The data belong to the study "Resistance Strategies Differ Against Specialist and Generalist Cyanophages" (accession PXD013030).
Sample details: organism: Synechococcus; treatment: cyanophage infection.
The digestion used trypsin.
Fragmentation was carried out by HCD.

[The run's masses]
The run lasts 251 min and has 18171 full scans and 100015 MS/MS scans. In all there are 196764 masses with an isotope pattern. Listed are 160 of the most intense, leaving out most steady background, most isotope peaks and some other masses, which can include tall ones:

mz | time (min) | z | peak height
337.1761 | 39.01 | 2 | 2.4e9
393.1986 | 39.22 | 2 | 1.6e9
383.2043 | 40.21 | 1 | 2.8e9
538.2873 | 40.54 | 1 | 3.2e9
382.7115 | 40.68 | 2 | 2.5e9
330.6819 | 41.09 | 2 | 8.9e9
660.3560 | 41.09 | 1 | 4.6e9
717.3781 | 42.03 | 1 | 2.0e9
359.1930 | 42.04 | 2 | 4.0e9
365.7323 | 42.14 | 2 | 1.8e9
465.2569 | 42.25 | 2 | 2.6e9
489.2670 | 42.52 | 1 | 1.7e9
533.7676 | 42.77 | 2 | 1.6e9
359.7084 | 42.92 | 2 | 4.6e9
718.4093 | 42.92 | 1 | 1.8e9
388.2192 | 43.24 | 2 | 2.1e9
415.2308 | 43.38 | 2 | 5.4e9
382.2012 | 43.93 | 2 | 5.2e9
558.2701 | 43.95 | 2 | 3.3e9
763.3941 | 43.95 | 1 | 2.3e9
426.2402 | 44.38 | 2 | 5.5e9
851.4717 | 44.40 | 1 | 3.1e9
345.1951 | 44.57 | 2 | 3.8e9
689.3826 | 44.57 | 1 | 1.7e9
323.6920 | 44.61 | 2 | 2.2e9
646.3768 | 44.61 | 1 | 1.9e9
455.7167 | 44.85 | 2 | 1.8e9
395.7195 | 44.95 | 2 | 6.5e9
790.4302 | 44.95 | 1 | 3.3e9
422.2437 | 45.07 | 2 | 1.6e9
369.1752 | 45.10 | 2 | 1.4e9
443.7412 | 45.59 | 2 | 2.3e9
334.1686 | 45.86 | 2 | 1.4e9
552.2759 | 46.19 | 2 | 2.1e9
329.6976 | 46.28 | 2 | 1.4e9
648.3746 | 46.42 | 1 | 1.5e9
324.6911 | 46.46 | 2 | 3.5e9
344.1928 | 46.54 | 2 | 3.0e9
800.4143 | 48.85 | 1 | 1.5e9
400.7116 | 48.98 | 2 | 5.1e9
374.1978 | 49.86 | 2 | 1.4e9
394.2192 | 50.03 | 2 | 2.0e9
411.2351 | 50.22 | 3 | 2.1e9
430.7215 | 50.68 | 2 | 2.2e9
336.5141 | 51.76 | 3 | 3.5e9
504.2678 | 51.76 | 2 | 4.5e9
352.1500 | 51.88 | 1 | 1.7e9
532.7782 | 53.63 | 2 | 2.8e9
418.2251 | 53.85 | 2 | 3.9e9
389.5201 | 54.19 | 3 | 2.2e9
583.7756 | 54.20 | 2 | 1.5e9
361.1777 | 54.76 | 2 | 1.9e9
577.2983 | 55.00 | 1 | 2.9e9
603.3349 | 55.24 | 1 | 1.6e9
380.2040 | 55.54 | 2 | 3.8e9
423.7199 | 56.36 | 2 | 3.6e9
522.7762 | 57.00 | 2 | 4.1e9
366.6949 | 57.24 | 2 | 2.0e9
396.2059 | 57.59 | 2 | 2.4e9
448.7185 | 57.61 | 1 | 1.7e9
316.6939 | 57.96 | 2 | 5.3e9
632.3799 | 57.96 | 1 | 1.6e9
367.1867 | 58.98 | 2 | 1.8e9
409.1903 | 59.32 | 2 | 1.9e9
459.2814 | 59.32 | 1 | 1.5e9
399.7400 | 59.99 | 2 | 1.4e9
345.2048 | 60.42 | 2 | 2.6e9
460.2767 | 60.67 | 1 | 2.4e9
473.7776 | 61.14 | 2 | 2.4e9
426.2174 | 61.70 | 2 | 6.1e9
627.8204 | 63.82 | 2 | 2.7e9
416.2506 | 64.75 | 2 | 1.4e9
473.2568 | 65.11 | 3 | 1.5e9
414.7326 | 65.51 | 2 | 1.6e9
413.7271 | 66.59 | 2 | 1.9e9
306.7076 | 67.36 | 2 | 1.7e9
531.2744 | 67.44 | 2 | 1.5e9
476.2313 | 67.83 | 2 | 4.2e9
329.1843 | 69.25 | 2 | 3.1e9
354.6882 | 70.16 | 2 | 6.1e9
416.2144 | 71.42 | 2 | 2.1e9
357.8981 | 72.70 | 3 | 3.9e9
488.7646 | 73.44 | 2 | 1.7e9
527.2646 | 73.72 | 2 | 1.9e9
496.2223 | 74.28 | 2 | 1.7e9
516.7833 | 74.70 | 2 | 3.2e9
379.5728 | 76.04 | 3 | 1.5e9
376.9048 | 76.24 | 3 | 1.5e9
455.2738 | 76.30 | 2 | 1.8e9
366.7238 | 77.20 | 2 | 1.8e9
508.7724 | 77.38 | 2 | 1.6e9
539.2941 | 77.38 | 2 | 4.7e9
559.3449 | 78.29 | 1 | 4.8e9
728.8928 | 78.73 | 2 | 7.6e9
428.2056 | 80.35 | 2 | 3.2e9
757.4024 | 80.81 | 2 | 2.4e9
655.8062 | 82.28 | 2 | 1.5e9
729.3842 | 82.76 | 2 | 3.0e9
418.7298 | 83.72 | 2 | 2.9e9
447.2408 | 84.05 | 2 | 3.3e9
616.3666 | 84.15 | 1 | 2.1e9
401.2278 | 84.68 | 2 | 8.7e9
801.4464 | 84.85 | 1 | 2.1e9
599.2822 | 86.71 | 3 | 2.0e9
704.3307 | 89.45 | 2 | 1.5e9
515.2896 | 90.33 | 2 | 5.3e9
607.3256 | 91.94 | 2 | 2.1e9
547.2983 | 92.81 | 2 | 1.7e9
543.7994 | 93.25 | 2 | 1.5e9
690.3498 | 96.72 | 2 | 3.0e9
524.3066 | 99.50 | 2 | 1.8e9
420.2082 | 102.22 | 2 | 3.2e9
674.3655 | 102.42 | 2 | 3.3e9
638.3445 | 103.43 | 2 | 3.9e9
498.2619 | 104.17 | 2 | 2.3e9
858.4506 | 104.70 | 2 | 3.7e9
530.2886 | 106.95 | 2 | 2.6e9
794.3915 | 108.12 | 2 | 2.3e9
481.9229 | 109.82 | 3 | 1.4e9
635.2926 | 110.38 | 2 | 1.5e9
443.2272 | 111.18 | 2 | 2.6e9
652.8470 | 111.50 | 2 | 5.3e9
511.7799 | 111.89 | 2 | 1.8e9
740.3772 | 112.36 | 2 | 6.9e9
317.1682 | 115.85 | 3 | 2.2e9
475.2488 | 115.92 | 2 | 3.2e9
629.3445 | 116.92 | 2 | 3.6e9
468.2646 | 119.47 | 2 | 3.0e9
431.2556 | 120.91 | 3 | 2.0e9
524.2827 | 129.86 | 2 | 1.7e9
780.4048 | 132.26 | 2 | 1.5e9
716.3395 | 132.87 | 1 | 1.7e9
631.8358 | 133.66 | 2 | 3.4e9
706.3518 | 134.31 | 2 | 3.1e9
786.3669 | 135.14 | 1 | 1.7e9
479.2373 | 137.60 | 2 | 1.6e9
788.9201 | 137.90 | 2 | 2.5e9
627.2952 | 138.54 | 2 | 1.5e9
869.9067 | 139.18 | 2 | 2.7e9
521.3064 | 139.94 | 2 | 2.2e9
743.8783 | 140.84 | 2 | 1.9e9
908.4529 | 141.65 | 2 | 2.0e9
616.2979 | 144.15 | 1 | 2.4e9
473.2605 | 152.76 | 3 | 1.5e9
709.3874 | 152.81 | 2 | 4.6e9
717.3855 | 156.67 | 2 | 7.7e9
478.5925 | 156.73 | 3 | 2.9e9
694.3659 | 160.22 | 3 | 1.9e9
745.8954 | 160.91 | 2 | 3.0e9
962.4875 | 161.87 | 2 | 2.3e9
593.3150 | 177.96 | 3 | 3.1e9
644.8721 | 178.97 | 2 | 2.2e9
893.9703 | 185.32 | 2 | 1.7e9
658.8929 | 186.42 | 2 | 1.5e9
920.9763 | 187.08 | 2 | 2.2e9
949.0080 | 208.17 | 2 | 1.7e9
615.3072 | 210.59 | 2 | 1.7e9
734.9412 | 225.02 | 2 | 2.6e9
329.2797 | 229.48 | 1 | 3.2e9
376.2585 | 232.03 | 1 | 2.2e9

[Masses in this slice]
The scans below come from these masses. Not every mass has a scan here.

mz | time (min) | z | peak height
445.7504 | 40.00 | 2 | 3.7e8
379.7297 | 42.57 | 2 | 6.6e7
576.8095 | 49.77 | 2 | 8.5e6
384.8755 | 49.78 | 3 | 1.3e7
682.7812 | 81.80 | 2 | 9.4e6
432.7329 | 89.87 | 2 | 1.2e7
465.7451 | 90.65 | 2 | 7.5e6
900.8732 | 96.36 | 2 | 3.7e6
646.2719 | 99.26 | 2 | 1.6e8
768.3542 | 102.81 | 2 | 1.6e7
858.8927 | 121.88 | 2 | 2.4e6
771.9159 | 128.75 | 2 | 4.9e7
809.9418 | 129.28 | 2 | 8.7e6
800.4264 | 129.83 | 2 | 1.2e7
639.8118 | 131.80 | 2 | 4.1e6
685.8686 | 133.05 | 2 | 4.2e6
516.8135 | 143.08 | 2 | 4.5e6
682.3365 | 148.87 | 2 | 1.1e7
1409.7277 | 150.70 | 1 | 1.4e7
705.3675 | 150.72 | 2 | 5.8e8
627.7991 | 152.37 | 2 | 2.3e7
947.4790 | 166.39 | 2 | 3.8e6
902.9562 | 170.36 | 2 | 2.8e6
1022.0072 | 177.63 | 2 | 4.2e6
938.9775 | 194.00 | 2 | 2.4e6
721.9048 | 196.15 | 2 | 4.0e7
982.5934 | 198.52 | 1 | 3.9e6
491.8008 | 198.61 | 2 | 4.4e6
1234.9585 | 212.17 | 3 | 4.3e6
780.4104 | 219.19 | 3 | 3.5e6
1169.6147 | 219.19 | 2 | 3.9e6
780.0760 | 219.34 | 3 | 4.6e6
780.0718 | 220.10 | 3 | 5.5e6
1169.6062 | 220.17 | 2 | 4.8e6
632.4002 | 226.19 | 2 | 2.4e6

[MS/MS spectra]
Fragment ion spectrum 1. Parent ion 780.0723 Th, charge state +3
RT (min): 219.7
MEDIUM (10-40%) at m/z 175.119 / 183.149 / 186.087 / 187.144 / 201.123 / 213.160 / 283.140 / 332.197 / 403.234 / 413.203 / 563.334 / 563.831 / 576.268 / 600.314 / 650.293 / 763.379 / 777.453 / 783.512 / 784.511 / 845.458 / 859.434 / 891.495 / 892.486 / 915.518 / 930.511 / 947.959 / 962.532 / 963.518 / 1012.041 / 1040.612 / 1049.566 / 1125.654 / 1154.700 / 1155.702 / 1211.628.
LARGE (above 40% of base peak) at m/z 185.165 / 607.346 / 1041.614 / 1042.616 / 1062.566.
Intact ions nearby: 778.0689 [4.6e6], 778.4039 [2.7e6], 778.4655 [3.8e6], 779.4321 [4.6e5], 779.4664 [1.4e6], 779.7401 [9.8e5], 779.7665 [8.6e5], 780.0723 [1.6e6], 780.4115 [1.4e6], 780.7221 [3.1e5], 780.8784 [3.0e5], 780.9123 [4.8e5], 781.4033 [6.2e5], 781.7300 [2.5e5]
Assigned peaks:
413.203	PTVD internal
600.314	b6
607.346	y5
763.379	b7
777.453	y7
891.495	y8
962.532	y9
1049.566	y10
Top hit: AAISAWYPTVDLSANGLPSYLK via the M+1 peak
Probability correct: 0.75
Other candidates: AAISAWYPTVDLSAN(+0.98)GLPSYLK, probability 0.15
The extra dalton could be deamidation or an isotope peak.

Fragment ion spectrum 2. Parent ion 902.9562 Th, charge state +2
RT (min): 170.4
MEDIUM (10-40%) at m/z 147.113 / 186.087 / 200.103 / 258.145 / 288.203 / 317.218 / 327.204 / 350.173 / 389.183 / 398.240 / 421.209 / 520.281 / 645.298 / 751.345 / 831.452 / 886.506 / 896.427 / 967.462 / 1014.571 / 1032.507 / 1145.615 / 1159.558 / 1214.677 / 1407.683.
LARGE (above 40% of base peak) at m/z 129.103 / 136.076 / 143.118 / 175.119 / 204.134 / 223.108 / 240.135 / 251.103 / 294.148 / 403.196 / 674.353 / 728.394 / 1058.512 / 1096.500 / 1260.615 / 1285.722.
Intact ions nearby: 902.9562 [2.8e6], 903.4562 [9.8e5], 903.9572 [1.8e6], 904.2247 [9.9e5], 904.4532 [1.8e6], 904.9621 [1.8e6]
Assigned peaks:
175.119	y1
288.203	y2
327.204	b3
350.173	FTT internal
398.240	b4
421.209	AFTT internal
728.394	y6
1058.512	y10
1159.558	y11
1260.615	y12
1407.683	y13
Top hit: VVQAFTTGSADPLDDLR
Probability correct: 0.99
Other candidates: none found

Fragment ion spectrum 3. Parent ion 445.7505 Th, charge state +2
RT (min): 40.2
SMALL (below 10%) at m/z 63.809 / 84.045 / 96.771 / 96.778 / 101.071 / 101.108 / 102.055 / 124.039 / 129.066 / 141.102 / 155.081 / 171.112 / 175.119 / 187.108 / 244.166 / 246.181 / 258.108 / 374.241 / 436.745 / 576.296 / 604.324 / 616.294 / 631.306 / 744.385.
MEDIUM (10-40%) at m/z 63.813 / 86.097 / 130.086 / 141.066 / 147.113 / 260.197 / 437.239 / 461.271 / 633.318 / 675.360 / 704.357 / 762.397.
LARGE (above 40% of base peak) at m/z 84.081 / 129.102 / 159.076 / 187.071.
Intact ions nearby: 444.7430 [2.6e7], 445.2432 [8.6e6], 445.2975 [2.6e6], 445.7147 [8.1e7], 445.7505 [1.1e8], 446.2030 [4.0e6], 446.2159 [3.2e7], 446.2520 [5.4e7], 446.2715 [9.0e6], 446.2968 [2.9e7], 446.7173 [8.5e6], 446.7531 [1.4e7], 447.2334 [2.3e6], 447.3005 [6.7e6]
Assigned peaks:
84.045	E-H2O immonium
84.081	K-NH3 immonium
86.097	L/I immonium
101.108	a1
102.055	E immonium
129.102	y1-H2O
130.086	y1-NH3
147.113	y1
260.197	y2
374.241	y3
436.745	parent-H2O(2+)
437.239	parent-NH3(2+)
604.324	y5
631.306	b6
675.360	y6
744.385	b7
762.397	y7
Top hit: KSATENIK
Probability correct: 0.65
Other candidates: KSATENLK, probability 0.35
These differ only by I and L, which have the same mass.

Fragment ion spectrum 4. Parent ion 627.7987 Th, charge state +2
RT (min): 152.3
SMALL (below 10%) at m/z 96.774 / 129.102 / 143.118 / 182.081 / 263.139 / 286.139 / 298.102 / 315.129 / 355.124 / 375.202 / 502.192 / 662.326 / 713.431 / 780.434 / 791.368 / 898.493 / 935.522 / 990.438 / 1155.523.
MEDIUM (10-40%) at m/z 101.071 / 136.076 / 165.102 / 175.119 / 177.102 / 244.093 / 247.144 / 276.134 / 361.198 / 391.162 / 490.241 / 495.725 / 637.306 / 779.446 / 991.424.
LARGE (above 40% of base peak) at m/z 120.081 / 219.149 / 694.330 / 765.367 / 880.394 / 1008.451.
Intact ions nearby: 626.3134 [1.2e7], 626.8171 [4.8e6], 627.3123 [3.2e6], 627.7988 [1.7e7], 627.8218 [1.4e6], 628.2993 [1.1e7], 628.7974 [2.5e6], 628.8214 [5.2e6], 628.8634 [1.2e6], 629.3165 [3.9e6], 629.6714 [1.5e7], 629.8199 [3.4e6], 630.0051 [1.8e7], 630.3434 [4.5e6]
Assigned peaks:
101.071	Q immonium
120.081	F immonium
175.119	y1
219.149	a2
244.093	QD internal
247.144	b2
276.134	FQ internal
315.129	QDA internal
361.198	y2
375.202	b3
391.162	FQD internal
490.241	y3
495.725	y8-H2O(2+)
637.306	y4
694.330	y5
880.394	y7
990.438	y8-H2O
991.424	y8-NH3
1008.451	y8
1155.523	y9
Top hit: VFQDAGFEWR
Probability correct: 0.99
Other candidates: none found

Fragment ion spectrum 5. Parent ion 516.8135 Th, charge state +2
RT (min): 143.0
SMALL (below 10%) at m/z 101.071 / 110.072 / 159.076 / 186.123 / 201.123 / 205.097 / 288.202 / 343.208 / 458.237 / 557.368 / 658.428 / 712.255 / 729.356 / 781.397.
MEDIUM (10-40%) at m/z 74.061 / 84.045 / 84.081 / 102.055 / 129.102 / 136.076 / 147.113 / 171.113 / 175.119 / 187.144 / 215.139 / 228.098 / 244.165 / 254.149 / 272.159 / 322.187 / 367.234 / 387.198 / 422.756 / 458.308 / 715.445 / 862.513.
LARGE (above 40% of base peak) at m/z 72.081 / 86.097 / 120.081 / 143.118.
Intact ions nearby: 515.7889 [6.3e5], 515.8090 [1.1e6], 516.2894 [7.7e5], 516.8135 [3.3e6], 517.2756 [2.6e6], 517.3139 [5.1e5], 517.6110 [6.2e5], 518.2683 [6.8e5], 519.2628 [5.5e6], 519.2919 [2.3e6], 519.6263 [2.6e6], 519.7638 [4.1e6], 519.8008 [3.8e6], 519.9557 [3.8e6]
Assigned peaks:
72.081	V immonium
74.061	T immonium
86.097	L/I immonium
120.081	F immonium
143.118	a2
159.076	GT internal
171.113	b2
175.119	y1
201.123	TV internal
205.097	FG internal
254.149	TVA-H2O internal
272.159	TVA internal
422.756	y8-H2O(2+)
458.237	b5-H2O
458.308	y4
658.428	y6
715.445	y7
862.513	y8
Top hit: AVFGTVALVR
Probability correct: 0.99
Other candidates: none found

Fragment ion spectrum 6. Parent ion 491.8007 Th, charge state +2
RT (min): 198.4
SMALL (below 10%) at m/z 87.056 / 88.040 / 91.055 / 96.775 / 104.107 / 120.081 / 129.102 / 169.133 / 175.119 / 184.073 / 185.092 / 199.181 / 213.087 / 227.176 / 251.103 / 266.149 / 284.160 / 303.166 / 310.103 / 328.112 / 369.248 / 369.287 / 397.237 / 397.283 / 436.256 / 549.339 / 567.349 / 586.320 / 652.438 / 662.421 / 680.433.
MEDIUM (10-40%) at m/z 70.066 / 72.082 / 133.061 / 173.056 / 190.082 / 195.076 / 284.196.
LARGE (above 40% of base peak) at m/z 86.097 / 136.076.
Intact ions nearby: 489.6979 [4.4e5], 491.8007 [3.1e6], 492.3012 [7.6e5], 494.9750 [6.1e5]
Assigned peaks:
70.066	P immonium
72.082	V immonium
86.097	L/I immonium
87.056	N immonium
133.061	y1
173.056	y2-NH3
185.092	PS internal
190.082	y2
199.181	a2
227.176	b2
266.149	PSV-H2O internal
284.160	PSV internal
284.196	b3
303.166	y3
369.287	a4
397.283	b4
586.320	y6
652.438	a7
662.421	b7-H2O
680.433	b7
Top hit: ILGLPSVIGN
Probability correct: 0.99
Other candidates: none found

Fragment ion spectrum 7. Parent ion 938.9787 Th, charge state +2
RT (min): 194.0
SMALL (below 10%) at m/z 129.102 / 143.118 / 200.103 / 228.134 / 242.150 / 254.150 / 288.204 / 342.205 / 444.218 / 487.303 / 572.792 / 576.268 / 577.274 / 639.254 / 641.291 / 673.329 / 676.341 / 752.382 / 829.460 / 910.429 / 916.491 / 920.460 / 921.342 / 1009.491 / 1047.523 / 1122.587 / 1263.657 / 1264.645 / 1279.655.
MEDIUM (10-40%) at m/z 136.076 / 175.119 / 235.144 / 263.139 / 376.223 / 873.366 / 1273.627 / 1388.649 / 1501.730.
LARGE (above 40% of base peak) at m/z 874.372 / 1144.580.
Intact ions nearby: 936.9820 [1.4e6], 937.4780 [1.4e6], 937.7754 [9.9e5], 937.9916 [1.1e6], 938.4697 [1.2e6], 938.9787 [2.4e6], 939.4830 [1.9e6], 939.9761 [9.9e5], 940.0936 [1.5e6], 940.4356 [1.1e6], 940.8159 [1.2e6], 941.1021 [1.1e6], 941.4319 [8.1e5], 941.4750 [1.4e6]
Assigned peaks:
136.076	Y immonium
175.119	y1
200.103	AQ internal
228.134	NL internal
235.144	a2
242.150	QL internal
263.139	b2
288.204	y2
342.205	LLD internal
376.223	b3
487.303	y4
572.792	y10(2+)
829.460	y7
916.491	y8
1047.523	y9
1144.580	y10
1273.627	y11
1388.649	y12
1501.730	y13
Top hit: VYLLDEPMSNLDAQLR
Probability correct: 0.99
Other candidates: none found

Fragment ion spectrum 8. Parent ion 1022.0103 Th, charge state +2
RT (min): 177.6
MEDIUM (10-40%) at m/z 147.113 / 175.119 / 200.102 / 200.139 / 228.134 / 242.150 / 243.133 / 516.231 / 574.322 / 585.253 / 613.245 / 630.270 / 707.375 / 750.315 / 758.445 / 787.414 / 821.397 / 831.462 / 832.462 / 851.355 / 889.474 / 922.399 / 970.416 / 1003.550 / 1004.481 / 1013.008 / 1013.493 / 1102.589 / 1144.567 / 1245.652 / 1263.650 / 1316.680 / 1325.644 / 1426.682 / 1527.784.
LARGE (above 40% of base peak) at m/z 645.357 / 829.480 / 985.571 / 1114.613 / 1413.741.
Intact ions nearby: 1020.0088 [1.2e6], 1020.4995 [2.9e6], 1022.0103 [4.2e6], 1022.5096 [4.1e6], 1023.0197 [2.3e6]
Assigned peaks:
147.113	y1
200.139	QV-CO internal
228.134	QV internal
243.133	b2
516.231	b5
574.322	y5
613.245	b6-NH3
630.270	b6
645.357	y6
707.375	y14(2+)
758.445	y7
829.480	y8
985.571	y10
1013.008	parent-H2O(2+)
1013.493	parent-NH3(2+)
1114.613	y11
1245.652	y12
1316.680	y13
1413.741	y14
1527.784	y15
Top hit: LESADNPAMEGVAIAAEQVK
Probability correct: 0.99
Other candidates: none found

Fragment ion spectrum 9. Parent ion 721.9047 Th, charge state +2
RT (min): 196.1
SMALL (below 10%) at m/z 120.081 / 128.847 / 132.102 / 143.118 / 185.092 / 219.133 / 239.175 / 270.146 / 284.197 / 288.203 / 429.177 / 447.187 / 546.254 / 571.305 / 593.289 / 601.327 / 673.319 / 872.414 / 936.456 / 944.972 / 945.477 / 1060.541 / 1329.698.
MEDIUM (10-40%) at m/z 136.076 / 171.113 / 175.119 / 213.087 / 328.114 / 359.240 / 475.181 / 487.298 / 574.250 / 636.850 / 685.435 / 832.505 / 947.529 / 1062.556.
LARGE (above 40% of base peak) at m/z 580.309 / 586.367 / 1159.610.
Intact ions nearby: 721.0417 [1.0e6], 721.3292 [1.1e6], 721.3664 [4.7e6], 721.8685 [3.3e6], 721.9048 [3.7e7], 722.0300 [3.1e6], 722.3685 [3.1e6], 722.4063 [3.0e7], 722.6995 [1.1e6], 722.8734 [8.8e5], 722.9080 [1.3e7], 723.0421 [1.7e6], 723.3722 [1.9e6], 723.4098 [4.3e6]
Assigned peaks:
120.081	F immonium
143.118	a2
171.113	b2
175.119	y1
185.092	PD-CO internal
213.087	PD internal
284.197	b3
288.203	y2
328.114	PDD internal
359.240	y3
475.181	PDDF internal
487.298	y4
571.305	y10-H2O(2+)
574.250	PDDFV internal
580.309	y10(2+)
586.367	y5
593.289	b6-H2O
636.850	y11(2+)
673.319	PDDFVV internal
685.435	y6
832.505	y7
947.529	y8
1062.556	y9
1159.610	y10
Top hit: LGLPDDFVVQAIR
Probability correct: 0.99
Other candidates: none found

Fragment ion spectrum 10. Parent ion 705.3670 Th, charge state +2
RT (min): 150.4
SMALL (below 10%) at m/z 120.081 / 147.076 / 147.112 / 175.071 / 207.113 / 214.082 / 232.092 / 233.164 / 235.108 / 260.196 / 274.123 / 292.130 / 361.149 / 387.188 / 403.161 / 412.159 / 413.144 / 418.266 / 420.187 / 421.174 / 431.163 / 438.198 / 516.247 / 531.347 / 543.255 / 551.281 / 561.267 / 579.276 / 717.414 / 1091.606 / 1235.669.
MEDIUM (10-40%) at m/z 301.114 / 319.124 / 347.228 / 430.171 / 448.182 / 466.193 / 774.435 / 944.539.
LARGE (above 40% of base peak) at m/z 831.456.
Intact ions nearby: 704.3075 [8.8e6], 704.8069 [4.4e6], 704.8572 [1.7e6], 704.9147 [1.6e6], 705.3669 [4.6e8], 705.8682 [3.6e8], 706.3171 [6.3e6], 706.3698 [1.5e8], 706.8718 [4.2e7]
Assigned peaks:
120.081	F immonium
147.076	a2
147.112	y1
175.071	b2
207.113	SF-CO internal
214.082	b3-H2O
232.092	b3
235.108	SF internal
260.196	y2
292.130	GSF internal
301.114	b4-H2O
319.124	b4
347.228	y3
418.266	y4
438.198	a5
448.182	b5-H2O
466.193	b5
531.347	y5
551.281	a6
561.267	b6-H2O
579.276	b6
717.414	y7
774.435	y8
831.456	y9
944.539	y10
1091.606	y11
1235.669	y13
Top hit: SSGSFIGGGELASLK
Probability correct: 0.99
Other candidates: none found

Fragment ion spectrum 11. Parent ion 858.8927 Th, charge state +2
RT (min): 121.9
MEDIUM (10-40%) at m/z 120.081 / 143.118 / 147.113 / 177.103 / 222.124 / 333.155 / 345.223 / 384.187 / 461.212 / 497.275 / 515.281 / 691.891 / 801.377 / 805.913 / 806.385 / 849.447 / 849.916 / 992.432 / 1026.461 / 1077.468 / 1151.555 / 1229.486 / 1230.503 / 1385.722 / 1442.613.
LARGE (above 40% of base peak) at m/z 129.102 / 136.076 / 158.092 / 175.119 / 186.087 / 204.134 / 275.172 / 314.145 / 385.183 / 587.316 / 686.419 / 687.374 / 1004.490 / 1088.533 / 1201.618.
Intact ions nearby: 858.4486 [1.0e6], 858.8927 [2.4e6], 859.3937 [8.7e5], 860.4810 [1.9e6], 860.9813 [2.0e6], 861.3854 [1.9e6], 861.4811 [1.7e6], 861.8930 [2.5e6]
Assigned peaks: -
Top hit: no confident match

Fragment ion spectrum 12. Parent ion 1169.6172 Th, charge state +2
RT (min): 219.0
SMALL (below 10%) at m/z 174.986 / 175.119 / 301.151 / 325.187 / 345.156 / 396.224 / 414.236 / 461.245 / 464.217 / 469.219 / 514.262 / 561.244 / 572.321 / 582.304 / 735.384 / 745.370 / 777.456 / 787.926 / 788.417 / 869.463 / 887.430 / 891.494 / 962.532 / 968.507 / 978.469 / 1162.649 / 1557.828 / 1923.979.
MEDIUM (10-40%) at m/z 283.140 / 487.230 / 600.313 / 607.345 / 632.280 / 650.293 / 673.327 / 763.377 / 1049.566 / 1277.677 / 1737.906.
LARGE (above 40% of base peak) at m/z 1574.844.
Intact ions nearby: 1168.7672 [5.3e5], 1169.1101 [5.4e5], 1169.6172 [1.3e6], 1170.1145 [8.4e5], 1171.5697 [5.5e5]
Assigned peaks:
325.187	b4-H2O
345.156	SAW internal
396.224	b5-H2O
414.236	b5
572.321	a6
582.304	b6-H2O
600.313	b6
607.345	y5
735.384	a7
745.370	b7-H2O
763.377	b7
777.456	y7
787.926	y15(2+)
869.463	y16(2+)
891.494	y8
962.532	y9
1049.566	y10
1162.649	y11
1277.677	y12
1557.828	y15-NH3
1574.844	y15
1737.906	y16
1923.979	y17
Top hit: AAISAWYPTVDLSANGLPSYLK via the M+1 peak
Probability correct: 0.90
Other candidates: none found

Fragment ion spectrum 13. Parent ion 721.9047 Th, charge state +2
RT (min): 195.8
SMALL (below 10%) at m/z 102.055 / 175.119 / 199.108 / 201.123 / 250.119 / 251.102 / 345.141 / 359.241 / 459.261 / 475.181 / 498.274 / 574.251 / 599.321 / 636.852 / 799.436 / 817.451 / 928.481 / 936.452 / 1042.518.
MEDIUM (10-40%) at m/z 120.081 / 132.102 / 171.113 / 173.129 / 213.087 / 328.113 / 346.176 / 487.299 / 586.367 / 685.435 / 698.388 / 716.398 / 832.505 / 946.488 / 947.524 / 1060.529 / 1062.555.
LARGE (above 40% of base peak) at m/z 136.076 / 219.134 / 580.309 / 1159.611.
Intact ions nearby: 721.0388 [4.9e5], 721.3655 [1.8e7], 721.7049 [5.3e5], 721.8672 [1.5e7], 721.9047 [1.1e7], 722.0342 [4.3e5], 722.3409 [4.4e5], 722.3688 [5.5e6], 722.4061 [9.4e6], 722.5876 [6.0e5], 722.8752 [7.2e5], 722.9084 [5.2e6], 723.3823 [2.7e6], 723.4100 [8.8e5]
The same precursor as scan 9 and at about the same time. Recurring here: scan 9's y5, y6, y7, y8, y9, y10, y10(2+) and y11(2+).
Assigned peaks:
120.081	F immonium
171.113	b2
175.119	y1
328.113	PDD internal
359.241	y3
475.181	PDDF internal
487.299	y4
574.251	PDDFV internal
580.309	y10(2+)
586.367	y5
636.852	y11(2+)
685.435	y6
832.505	y7
947.524	y8
1062.555	y9
1159.611	y10
Top hit: LGLPDDFVVQAIR
Probability correct: 0.99
Other candidates: none found

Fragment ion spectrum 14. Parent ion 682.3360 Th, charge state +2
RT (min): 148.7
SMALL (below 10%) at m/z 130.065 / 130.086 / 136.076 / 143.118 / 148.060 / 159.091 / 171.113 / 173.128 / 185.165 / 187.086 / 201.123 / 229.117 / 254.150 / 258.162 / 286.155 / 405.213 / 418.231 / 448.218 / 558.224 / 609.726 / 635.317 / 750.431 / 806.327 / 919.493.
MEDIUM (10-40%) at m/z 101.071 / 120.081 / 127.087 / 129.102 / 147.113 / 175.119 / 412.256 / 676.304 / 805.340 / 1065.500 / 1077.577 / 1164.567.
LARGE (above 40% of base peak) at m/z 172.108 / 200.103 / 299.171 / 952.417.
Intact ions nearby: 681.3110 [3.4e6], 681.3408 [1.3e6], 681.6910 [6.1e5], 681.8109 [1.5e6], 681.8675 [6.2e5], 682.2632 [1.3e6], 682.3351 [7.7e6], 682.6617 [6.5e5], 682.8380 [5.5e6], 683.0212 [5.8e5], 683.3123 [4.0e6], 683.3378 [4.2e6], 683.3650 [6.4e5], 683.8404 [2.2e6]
Assigned peaks:
101.071	a1
120.081	F immonium
129.102	y1-H2O
130.086	y1-NH3
143.118	AV-CO internal
147.113	y1
159.091	W immonium
171.113	AV internal
172.108	a2
200.103	b2
299.171	b3
412.256	b4
448.218	y3
676.304	y6
805.340	y7
952.417	y8
1065.500	y9
1164.567	y10
Top hit: (+57.02)-AAVLFEGGNWDK
Probability correct: 0.70
Other candidates: none found

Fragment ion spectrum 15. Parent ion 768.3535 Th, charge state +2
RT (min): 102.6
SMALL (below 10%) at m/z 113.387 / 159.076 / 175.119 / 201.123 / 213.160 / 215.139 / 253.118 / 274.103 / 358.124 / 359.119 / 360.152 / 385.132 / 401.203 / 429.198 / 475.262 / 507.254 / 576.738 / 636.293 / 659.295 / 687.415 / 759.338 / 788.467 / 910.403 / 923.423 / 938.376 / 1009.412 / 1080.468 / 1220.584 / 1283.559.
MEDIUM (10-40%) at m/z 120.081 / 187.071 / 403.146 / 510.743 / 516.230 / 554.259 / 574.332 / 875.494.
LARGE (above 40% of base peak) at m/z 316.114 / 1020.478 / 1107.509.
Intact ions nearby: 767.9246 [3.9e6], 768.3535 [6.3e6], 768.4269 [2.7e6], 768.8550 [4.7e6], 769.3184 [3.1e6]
Assigned peaks:
159.076	a2
175.119	y1
187.071	b2
201.123	IS internal
316.114	b3
401.203	a4
429.198	b4
507.254	y5
510.743	y10(2+)
516.230	b5
554.259	y11(2+)
636.293	y6
923.423	y9
1020.478	y10
1107.509	y11
1220.584	y12
Top hit: GEEISPGVMESSASR
Probability correct: 0.99
Other candidates: none found

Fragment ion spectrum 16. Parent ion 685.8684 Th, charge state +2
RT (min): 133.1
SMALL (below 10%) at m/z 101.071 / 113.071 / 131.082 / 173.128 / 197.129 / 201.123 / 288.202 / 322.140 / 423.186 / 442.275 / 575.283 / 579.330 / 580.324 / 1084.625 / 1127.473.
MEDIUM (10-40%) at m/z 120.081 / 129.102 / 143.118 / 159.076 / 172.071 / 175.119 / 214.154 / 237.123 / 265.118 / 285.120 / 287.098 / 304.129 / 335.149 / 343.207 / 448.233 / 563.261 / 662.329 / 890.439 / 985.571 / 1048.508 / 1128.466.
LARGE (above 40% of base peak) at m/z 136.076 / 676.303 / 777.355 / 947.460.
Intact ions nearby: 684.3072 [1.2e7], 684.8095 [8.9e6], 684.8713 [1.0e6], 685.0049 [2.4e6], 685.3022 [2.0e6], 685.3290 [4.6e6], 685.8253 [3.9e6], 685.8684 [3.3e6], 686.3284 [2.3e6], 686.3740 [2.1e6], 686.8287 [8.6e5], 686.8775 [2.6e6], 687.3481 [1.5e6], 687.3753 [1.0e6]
Assigned peaks:
172.071	b2
175.119	y1
287.098	b3
343.207	y3
442.275	y4
985.571	y9
1084.625	y10
Top hit: NGDVSTLELVPAR
Probability correct: 0.90
Other candidates: none found

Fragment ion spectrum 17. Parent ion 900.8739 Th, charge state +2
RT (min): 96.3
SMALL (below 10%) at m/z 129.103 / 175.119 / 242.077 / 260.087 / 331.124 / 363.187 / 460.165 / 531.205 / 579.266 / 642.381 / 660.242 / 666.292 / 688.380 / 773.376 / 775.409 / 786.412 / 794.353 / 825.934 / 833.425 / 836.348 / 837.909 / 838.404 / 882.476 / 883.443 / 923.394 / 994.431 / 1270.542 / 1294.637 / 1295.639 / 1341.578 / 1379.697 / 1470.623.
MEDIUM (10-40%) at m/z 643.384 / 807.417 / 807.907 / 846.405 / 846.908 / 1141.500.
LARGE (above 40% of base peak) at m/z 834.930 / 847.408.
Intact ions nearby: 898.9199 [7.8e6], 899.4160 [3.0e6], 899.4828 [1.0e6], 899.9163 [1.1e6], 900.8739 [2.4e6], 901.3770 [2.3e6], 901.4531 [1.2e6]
Assigned peaks:
242.077	b3-H2O
260.087	b3
331.124	b4
363.187	y3
460.165	b5
531.205	b6
579.266	y5
660.242	b7
666.292	y6
794.353	y7
923.394	y8
994.431	y9
1141.500	y10
1270.542	y11
1341.578	y12
1470.623	y13
Top hit: DSGAEAEFAEQSSESKE
Probability correct: 0.99
Other candidates: none found

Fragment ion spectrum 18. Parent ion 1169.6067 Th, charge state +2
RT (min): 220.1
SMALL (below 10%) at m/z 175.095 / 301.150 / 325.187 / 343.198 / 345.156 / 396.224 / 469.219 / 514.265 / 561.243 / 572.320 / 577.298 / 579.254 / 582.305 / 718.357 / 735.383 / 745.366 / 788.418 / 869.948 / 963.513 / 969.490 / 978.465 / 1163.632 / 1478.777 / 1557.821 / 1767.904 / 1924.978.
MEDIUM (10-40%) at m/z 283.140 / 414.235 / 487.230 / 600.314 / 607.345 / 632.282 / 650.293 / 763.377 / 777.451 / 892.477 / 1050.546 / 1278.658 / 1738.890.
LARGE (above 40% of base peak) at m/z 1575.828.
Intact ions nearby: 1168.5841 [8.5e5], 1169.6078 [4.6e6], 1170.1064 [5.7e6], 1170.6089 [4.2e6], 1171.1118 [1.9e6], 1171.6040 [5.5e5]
Assigned peaks:
325.187	b4-H2O
343.198	b4
345.156	SAW internal
396.224	b5-H2O
414.235	b5
572.320	a6
582.305	b6-H2O
600.314	b6
607.345	y5
735.383	a7
745.366	b7-H2O
763.377	b7
777.451	y7
788.418	y15(2+)
869.948	y16(2+)
892.477	y8
963.513	y9
1050.546	y10
1163.632	y11
1278.658	y12
1478.777	y14
1557.821	y15-H2O
1575.828	y15
1738.890	y16
1924.978	y17
Top hit: AAISAWYPTVDLSAN(+0.98)GLPSYLK
Probability correct: 0.99
Other candidates: none found

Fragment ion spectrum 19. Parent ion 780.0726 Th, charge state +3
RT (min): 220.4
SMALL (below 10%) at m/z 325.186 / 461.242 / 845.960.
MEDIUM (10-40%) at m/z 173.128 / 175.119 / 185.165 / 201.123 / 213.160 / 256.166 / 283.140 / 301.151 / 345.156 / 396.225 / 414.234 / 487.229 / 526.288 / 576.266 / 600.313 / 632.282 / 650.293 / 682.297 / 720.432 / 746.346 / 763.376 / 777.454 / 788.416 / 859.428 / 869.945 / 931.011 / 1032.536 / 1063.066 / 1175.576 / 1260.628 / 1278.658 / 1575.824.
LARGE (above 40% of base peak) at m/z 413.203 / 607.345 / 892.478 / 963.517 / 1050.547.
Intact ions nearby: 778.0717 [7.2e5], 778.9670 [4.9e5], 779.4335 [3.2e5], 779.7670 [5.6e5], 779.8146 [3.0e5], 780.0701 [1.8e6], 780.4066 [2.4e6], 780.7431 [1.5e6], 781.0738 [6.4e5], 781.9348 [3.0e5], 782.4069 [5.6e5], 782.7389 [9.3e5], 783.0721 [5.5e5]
Same neutral mass as scan 18, in a different charge state and at about the same time. Recurring here: scan 18's y7, y8, y9, y10, y12, y15, y15(2+) and y16(2+).
Assigned peaks:
173.128	IS-CO internal
201.123	IS internal
256.166	b3
325.186	b4-H2O
345.156	SAW internal
396.225	b5-H2O
413.203	PTVD internal
414.234	b5
461.242	YPTV internal
526.288	PTVDL internal
600.313	b6
607.345	y5
720.432	y6
763.376	b7
777.454	y7
788.416	y15(2+)
869.945	y16(2+)
892.478	y8
963.517	y9
1032.536	y10-H2O
1050.547	y10
1175.576	b11
1278.658	y12
1575.824	y15
Top hit: AAISAWYPTVDLSAN(+0.98)GLPSYLK
Probability correct: 0.99
Other candidates: none found

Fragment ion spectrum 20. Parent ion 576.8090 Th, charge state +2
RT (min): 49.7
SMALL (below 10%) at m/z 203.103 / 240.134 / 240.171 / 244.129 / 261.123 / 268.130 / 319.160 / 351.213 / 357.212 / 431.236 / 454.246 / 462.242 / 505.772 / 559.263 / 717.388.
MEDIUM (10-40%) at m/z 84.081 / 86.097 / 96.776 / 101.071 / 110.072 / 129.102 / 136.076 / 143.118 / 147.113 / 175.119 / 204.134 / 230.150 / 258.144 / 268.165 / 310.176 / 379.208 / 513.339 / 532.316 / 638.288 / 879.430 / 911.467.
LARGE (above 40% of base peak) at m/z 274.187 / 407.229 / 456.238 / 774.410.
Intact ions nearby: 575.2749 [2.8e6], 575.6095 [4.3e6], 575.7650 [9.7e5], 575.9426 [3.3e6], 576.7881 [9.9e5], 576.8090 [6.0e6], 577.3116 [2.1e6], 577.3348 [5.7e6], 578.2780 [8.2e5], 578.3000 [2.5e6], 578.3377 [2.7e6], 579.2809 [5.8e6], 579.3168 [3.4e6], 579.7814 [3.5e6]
Assigned peaks:
101.071	Q immonium
110.072	H immonium
175.119	y1
274.187	y2
351.213	a4
379.208	b4
456.238	y8(2+)
505.772	y9(2+)
717.388	y6
774.410	y7
879.430	b9
911.467	y8
Top hit: AAVHGQVTDVR
Probability correct: 0.99
Other candidates: none found

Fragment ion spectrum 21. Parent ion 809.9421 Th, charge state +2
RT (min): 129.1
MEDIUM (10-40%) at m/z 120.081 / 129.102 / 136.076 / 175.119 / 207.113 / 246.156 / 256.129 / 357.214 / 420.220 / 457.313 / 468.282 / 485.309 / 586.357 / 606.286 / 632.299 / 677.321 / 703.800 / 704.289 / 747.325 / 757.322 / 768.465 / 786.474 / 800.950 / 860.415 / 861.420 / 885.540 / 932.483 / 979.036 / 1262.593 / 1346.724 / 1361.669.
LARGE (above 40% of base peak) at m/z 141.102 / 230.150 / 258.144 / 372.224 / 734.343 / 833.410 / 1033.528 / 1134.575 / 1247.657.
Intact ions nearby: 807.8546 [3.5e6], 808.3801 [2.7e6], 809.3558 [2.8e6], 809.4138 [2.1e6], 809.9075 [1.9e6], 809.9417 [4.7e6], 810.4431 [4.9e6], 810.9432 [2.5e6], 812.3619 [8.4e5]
Assigned peaks: -
Top hit: none found

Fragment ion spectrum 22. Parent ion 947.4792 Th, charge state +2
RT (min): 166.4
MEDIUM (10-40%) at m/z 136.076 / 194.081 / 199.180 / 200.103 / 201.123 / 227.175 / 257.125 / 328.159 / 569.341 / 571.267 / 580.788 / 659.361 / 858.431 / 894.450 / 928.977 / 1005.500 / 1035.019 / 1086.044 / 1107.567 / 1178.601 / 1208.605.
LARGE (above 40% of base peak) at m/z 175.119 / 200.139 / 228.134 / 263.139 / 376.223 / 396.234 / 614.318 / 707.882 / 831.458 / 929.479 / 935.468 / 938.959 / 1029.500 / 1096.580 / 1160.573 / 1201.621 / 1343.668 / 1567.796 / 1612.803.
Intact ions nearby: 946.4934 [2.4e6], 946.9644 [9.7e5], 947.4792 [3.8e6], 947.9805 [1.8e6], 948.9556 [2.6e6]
Assigned peaks:
136.076	Y immonium
175.119	y1
263.139	b2
376.223	b3
580.788	y10(2+)
1096.580	y10-CH4SO
1160.573	y10
1612.803	y14-H2O
Top hit: VYLLDEPM(+15.99)SNLDAQLR via the M+1 peak
Probability correct: 0.65
Other candidates: none found

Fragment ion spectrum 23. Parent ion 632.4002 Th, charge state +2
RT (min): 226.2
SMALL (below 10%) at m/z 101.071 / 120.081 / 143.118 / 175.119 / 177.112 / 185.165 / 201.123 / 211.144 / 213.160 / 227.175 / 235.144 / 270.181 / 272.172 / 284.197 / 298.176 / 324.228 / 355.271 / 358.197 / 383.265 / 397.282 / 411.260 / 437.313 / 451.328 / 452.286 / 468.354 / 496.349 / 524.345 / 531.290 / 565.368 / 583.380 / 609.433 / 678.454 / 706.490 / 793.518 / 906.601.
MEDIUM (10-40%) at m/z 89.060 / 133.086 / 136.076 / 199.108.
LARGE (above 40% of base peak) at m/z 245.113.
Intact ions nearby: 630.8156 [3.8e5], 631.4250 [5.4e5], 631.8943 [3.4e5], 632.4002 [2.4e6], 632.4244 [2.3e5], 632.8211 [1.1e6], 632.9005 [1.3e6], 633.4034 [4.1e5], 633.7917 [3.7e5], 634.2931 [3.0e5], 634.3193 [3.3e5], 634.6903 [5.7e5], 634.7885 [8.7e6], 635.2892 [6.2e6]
Assigned peaks:
185.165	a2
201.123	LS internal
211.144	PL internal
213.160	b2
227.175	LL internal
245.113	y2
270.181	b3
284.197	GLL internal
298.176	LSP internal
324.228	PLL internal
355.271	a4
358.197	y3
383.265	b4
397.282	GLLL internal
411.260	LLSP internal
468.354	a5
496.349	b5
609.433	b6
678.454	b7-H2O
793.518	b8
906.601	b9
Top hit: IVGLLLSPLLPE
Probability correct: 0.99
Other candidates: none found

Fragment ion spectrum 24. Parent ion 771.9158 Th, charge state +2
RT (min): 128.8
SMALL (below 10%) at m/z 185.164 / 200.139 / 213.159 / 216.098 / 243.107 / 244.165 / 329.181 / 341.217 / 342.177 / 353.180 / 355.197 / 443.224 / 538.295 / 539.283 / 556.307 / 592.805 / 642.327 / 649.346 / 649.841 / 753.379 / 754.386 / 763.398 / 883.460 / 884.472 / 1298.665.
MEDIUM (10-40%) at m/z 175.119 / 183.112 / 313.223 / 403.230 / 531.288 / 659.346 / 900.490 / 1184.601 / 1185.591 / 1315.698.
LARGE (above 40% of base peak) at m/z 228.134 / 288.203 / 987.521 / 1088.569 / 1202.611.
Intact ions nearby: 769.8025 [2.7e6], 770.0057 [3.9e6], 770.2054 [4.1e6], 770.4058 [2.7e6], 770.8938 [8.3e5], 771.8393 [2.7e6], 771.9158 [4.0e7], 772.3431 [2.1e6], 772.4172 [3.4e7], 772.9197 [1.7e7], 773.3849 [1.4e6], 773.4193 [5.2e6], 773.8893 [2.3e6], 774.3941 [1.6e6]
Assigned peaks:
175.119	y1
185.164	VI-CO internal
200.139	a3
213.159	VI internal
216.098	NT internal
228.134	b3
288.203	y2
313.223	a4
329.181	INT internal
341.217	b4
403.230	y3
531.288	y5
538.295	b6-H2O
539.283	b6-NH3
556.307	b6
592.805	y11-H2O(2+)
649.346	y12-H2O(2+)
649.841	y12-NH3(2+)
659.346	y6
763.398	parent-NH3(2+)
883.460	y8-NH3
900.490	y8
987.521	y9
1088.569	y10
1184.601	y11-H2O
1185.591	y11-NH3
1202.611	y11
1298.665	y12-NH3
1315.698	y12
Top hit: GAVINTSQLQGADLR
Probability correct: 0.99
Other candidates: none found

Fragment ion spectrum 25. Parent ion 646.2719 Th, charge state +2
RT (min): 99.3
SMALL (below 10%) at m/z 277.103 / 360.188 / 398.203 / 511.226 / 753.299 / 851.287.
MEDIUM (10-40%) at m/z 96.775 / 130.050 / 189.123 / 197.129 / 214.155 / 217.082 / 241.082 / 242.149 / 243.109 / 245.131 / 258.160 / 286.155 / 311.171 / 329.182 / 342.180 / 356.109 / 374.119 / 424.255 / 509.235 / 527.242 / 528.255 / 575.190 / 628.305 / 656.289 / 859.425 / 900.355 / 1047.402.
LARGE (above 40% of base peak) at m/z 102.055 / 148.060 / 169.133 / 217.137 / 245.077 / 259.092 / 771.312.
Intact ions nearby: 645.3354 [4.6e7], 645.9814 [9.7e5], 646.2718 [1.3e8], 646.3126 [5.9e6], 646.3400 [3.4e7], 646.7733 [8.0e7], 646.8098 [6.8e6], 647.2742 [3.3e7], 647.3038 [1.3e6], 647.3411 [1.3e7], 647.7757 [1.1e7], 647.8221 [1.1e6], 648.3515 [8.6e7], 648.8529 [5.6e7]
Assigned peaks:
102.055	E immonium
130.050	y1-H2O
148.060	y1
217.137	a2
245.131	b2
259.092	y2-H2O
277.103	y2
311.171	PVGG internal
342.180	b3
374.119	y3-H2O
398.203	PVGGS internal
527.242	PVGGSE internal
851.287	y8
1047.402	y10
Top hit: LMPVGGSEEDEE
Probability correct: 0.90
Other candidates: none found

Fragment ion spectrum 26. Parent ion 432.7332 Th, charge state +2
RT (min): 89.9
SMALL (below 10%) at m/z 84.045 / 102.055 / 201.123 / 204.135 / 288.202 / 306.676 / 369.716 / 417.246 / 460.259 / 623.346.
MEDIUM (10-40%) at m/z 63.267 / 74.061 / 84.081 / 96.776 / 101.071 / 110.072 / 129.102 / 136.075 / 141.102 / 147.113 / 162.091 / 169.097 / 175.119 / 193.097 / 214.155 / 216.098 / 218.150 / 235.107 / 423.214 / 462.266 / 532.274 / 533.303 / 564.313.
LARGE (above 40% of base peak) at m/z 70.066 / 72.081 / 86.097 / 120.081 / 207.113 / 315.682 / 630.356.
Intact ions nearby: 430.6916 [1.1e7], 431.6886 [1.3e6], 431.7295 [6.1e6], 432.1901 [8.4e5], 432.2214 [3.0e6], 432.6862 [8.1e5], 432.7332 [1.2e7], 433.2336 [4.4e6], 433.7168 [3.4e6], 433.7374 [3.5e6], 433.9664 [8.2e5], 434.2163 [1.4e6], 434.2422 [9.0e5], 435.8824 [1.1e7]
Assigned peaks:
70.066	P immonium
86.097	L/I immonium
120.081	F immonium
141.102	PA-CO internal
169.097	PA internal
175.119	y1
201.123	SL internal
207.113	a2
235.107	b2
306.676	y6-H2O(2+)
315.682	y6(2+)
462.266	y4
533.303	y5
630.356	y6
Top hit: FSPASLSR
Probability correct: 0.98
Other candidates: none found

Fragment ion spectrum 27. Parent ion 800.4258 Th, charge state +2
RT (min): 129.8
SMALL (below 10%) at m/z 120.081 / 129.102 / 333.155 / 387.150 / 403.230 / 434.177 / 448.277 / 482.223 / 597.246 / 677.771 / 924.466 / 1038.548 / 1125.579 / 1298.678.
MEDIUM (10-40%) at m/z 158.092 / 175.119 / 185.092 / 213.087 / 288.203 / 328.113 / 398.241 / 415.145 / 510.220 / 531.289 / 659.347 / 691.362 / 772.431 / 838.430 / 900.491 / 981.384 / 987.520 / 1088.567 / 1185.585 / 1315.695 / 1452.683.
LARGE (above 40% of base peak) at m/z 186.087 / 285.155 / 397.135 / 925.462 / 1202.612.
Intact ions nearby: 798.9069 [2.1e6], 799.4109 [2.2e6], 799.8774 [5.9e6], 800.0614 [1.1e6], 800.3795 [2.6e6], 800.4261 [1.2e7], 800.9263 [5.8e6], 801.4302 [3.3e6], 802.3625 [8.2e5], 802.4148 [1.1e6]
Compared with scan 24, this peptide measures about 57.02 Da heavier. Shared peaks include that scan's y3, y5, y6, y8, y9, y10, y11 and y12. Moved by the same mass: scan 24's b3 to 285.155, b4 to 398.241.
Assigned peaks:
158.092	a2
175.119	y1
186.087	b2
285.155	b3
288.203	y2
398.241	b4
403.230	y3
531.289	y5
659.347	y6
772.431	y7
900.491	y8
987.520	y9
1088.567	y10
1185.585	y11-NH3
1202.612	y11
1298.678	y12-NH3
1315.695	y12
Top hit: (+57.02)-GAVINTSQLQGADLR
Probability correct: 0.70
Other candidates: none found

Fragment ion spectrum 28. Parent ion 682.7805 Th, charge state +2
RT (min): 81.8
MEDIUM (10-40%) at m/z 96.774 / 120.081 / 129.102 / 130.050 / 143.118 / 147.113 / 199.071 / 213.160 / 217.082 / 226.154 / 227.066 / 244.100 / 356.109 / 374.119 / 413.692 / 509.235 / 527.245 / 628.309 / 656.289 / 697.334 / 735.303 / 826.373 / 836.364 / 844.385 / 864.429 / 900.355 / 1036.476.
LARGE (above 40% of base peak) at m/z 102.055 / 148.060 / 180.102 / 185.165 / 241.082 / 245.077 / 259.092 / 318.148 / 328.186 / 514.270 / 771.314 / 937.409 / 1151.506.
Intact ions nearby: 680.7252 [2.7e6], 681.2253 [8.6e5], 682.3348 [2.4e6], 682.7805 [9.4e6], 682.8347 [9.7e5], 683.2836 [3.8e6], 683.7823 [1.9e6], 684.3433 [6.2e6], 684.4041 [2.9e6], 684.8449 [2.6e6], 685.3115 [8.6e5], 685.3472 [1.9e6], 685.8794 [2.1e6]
Assigned peaks:
102.055	E immonium
130.050	y1-H2O
143.118	a1
148.060	y1
259.092	y2-H2O
318.148	b2
374.119	y3-H2O
514.270	b4
527.245	PVGGSE internal
628.309	b6
697.334	b7-H2O
826.373	b8-H2O
844.385	b8
Top hit: (+57.02)-LM(+15.99)PVGGSEEDEE
Probability correct: 0.40
Other candidates: none found

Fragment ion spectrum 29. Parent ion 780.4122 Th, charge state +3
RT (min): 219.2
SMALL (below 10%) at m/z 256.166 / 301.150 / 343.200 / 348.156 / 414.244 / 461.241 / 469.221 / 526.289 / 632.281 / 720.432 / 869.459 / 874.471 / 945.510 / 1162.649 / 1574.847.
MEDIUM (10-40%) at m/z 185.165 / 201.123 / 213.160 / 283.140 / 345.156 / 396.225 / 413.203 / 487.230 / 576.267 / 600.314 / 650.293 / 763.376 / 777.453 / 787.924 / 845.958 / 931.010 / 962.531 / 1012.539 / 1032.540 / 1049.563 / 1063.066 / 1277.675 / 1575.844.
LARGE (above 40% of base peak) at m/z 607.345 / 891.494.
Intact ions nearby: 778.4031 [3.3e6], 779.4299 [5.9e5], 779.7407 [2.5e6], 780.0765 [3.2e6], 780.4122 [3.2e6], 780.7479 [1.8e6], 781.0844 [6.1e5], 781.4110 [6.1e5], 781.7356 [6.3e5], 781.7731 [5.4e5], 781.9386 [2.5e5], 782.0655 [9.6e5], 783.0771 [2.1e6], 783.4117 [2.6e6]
Assigned peaks:
201.123	IS internal
256.166	b3
343.200	b4
345.156	SAW internal
348.156	PSY internal
396.225	b5-H2O
413.203	PTVD internal
461.241	YPTV internal
526.289	PTVDL internal
600.314	b6
607.345	y5
720.432	y6
763.376	b7
777.453	y7
787.924	y15(2+)
869.459	y16(2+)
874.471	y8-NH3
891.494	y8
945.510	y9-NH3
962.531	y9
1032.540	y10-NH3
1049.563	y10
1162.649	y11
1277.675	y12
1574.847	y15
1575.844	y15 iso1
Top hit: AAISAWYPTVDLSANGLPSYLK via the M+2 peak
Probability correct: 0.99
Other candidates: none found

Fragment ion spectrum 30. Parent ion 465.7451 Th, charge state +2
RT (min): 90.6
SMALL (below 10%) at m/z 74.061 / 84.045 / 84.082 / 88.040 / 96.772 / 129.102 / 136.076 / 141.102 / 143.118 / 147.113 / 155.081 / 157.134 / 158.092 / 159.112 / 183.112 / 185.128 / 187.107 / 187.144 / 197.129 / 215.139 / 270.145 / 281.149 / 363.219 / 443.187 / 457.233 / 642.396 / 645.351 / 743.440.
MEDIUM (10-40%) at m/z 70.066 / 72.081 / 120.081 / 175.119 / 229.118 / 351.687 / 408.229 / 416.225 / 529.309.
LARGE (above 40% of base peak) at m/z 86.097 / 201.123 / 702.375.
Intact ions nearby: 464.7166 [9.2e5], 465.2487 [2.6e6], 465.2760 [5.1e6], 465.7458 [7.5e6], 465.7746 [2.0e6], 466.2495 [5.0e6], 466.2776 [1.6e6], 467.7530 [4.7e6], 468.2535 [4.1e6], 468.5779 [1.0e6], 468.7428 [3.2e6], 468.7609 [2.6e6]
Assigned peaks:
84.082	K-NH3 immonium
86.097	L/I immonium
88.040	a1
129.102	y1-H2O
147.113	y1
157.134	AI-CO internal
185.128	AI internal
201.123	a2
229.118	b2
351.687	y8(2+)
408.229	y9(2+)
457.233	parent-NH3(2+)
645.351	y7
702.375	y8
Top hit: DLGGAADAIK
Probability correct: 0.35
Other candidates: none found

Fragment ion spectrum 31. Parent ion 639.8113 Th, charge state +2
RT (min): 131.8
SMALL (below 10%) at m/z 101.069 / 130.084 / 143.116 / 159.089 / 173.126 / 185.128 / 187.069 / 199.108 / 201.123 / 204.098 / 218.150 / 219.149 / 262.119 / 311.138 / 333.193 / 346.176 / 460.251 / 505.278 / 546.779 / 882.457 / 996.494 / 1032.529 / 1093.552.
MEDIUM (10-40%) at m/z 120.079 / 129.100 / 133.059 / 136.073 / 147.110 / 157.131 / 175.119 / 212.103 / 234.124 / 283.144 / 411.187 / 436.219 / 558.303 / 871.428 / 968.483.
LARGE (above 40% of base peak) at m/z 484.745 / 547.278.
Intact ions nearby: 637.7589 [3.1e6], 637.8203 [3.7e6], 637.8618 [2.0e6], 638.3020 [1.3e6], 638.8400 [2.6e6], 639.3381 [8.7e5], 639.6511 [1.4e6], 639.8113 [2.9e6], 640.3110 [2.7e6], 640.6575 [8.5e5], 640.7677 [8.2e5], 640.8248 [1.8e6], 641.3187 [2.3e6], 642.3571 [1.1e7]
Assigned peaks:
101.069	Q immonium
120.079	F immonium
130.084	y1-NH3
136.073	Y immonium
147.110	y1
159.089	W immonium
199.108	PT internal
283.144	a2
311.138	b2
333.193	y2
411.187	PPTD internal
436.219	y7(2+)
484.745	y8(2+)
558.303	y4
871.428	y7
968.483	y8
Top hit: YFPPTDPQWK
Probability correct: 0.80
Other candidates: none found

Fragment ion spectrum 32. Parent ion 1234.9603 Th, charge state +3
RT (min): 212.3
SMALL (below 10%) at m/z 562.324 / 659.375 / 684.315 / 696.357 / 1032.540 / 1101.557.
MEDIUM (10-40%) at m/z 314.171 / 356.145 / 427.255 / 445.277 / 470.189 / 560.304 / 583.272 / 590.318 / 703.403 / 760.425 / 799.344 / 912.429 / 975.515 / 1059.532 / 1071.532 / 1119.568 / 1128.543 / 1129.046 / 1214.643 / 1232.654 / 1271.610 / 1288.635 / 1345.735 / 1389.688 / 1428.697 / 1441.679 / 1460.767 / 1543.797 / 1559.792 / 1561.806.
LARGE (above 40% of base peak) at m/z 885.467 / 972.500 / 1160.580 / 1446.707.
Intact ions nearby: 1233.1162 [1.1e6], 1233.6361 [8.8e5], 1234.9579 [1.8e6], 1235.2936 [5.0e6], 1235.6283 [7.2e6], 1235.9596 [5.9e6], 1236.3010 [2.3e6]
Assigned peaks:
314.171	b3
356.145	PEE internal
427.255	b4
445.277	y4
470.189	PEEN internal
560.304	y5
562.324	a5
583.272	PEENL internal
590.318	b5
659.375	y6
696.357	PEENLI internal
703.403	b6
760.425	b7
885.467	y8
972.500	y9
975.515	b9
1032.540	b10
1059.532	y10
1071.532	y20(2+)
1101.557	b11-H2O
1119.568	b11
1160.580	y11
1214.643	b12-H2O
1232.654	b12
1271.610	y12-NH3
1288.635	y12
1345.735	b13
1389.688	y13
1428.697	y27(2+)
1446.707	y14
1460.767	b14
1543.797	b15-H2O
1559.792	y15
1561.806	b15
Top hit: LAELYLGSQGSILDTPEENLIGTQTSSPEVDNLAK
Probability correct: 0.99
Other candidates: none found

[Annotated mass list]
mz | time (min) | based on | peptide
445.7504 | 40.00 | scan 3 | KSATENIK (I or L uncertain)
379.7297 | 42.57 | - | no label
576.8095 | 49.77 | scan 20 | AAVHGQVTDVR
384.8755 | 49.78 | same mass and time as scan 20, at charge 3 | AAVHGQVTDVR
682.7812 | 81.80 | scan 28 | (+57.02)-LM(+15.99)PVGGSEEDEE (only a guess)
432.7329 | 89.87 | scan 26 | FSPASLSR
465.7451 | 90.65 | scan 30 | DLGGAADAIK (only a guess)
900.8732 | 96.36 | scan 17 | DSGAEAEFAEQSSESKE
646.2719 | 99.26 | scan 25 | LMPVGGSEEDEE
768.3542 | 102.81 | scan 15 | GEEISPGVMESSASR
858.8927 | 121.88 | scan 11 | no label
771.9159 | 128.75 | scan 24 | GAVINTSQLQGADLR
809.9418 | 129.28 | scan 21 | no label
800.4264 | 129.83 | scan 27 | (+57.02)-GAVINTSQLQGADLR (uncertain)
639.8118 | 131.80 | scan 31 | YFPPTDPQWK (uncertain)
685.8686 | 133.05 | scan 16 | NGDVSTLELVPAR
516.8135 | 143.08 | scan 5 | AVFGTVALVR
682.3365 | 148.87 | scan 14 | (+57.02)-AAVLFEGGNWDK (uncertain)
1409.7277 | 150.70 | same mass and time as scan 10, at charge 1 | SSGSFIGGGELASLK
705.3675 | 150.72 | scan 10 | SSGSFIGGGELASLK
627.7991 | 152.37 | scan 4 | VFQDAGFEWR
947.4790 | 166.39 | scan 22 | VYLLDEPM(+15.99)SNLDAQLR via the M+1 peak (uncertain)
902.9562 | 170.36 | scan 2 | VVQAFTTGSADPLDDLR
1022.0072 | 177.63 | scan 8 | LESADNPAMEGVAIAAEQVK
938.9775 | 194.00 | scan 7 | VYLLDEPMSNLDAQLR
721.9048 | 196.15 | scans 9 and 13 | LGLPDDFVVQAIR
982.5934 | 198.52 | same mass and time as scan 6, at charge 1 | ILGLPSVIGN
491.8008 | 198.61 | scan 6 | ILGLPSVIGN
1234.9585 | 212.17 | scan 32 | LAELYLGSQGSILDTPEENLIGTQTSSPEVDNLAK
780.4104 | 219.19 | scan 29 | AAISAWYPTVDLSANGLPSYLK via the M+2 peak
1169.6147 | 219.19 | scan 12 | AAISAWYPTVDLSANGLPSYLK via the M+1 peak
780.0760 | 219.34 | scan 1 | AAISAWYPTVDLSANGLPSYLK via the M+1 peak (uncertain)
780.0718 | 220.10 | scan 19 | AAISAWYPTVDLSAN(+0.98)GLPSYLK
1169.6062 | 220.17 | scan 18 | AAISAWYPTVDLSAN(+0.98)GLPSYLK
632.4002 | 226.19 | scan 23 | IVGLLLSPLLPE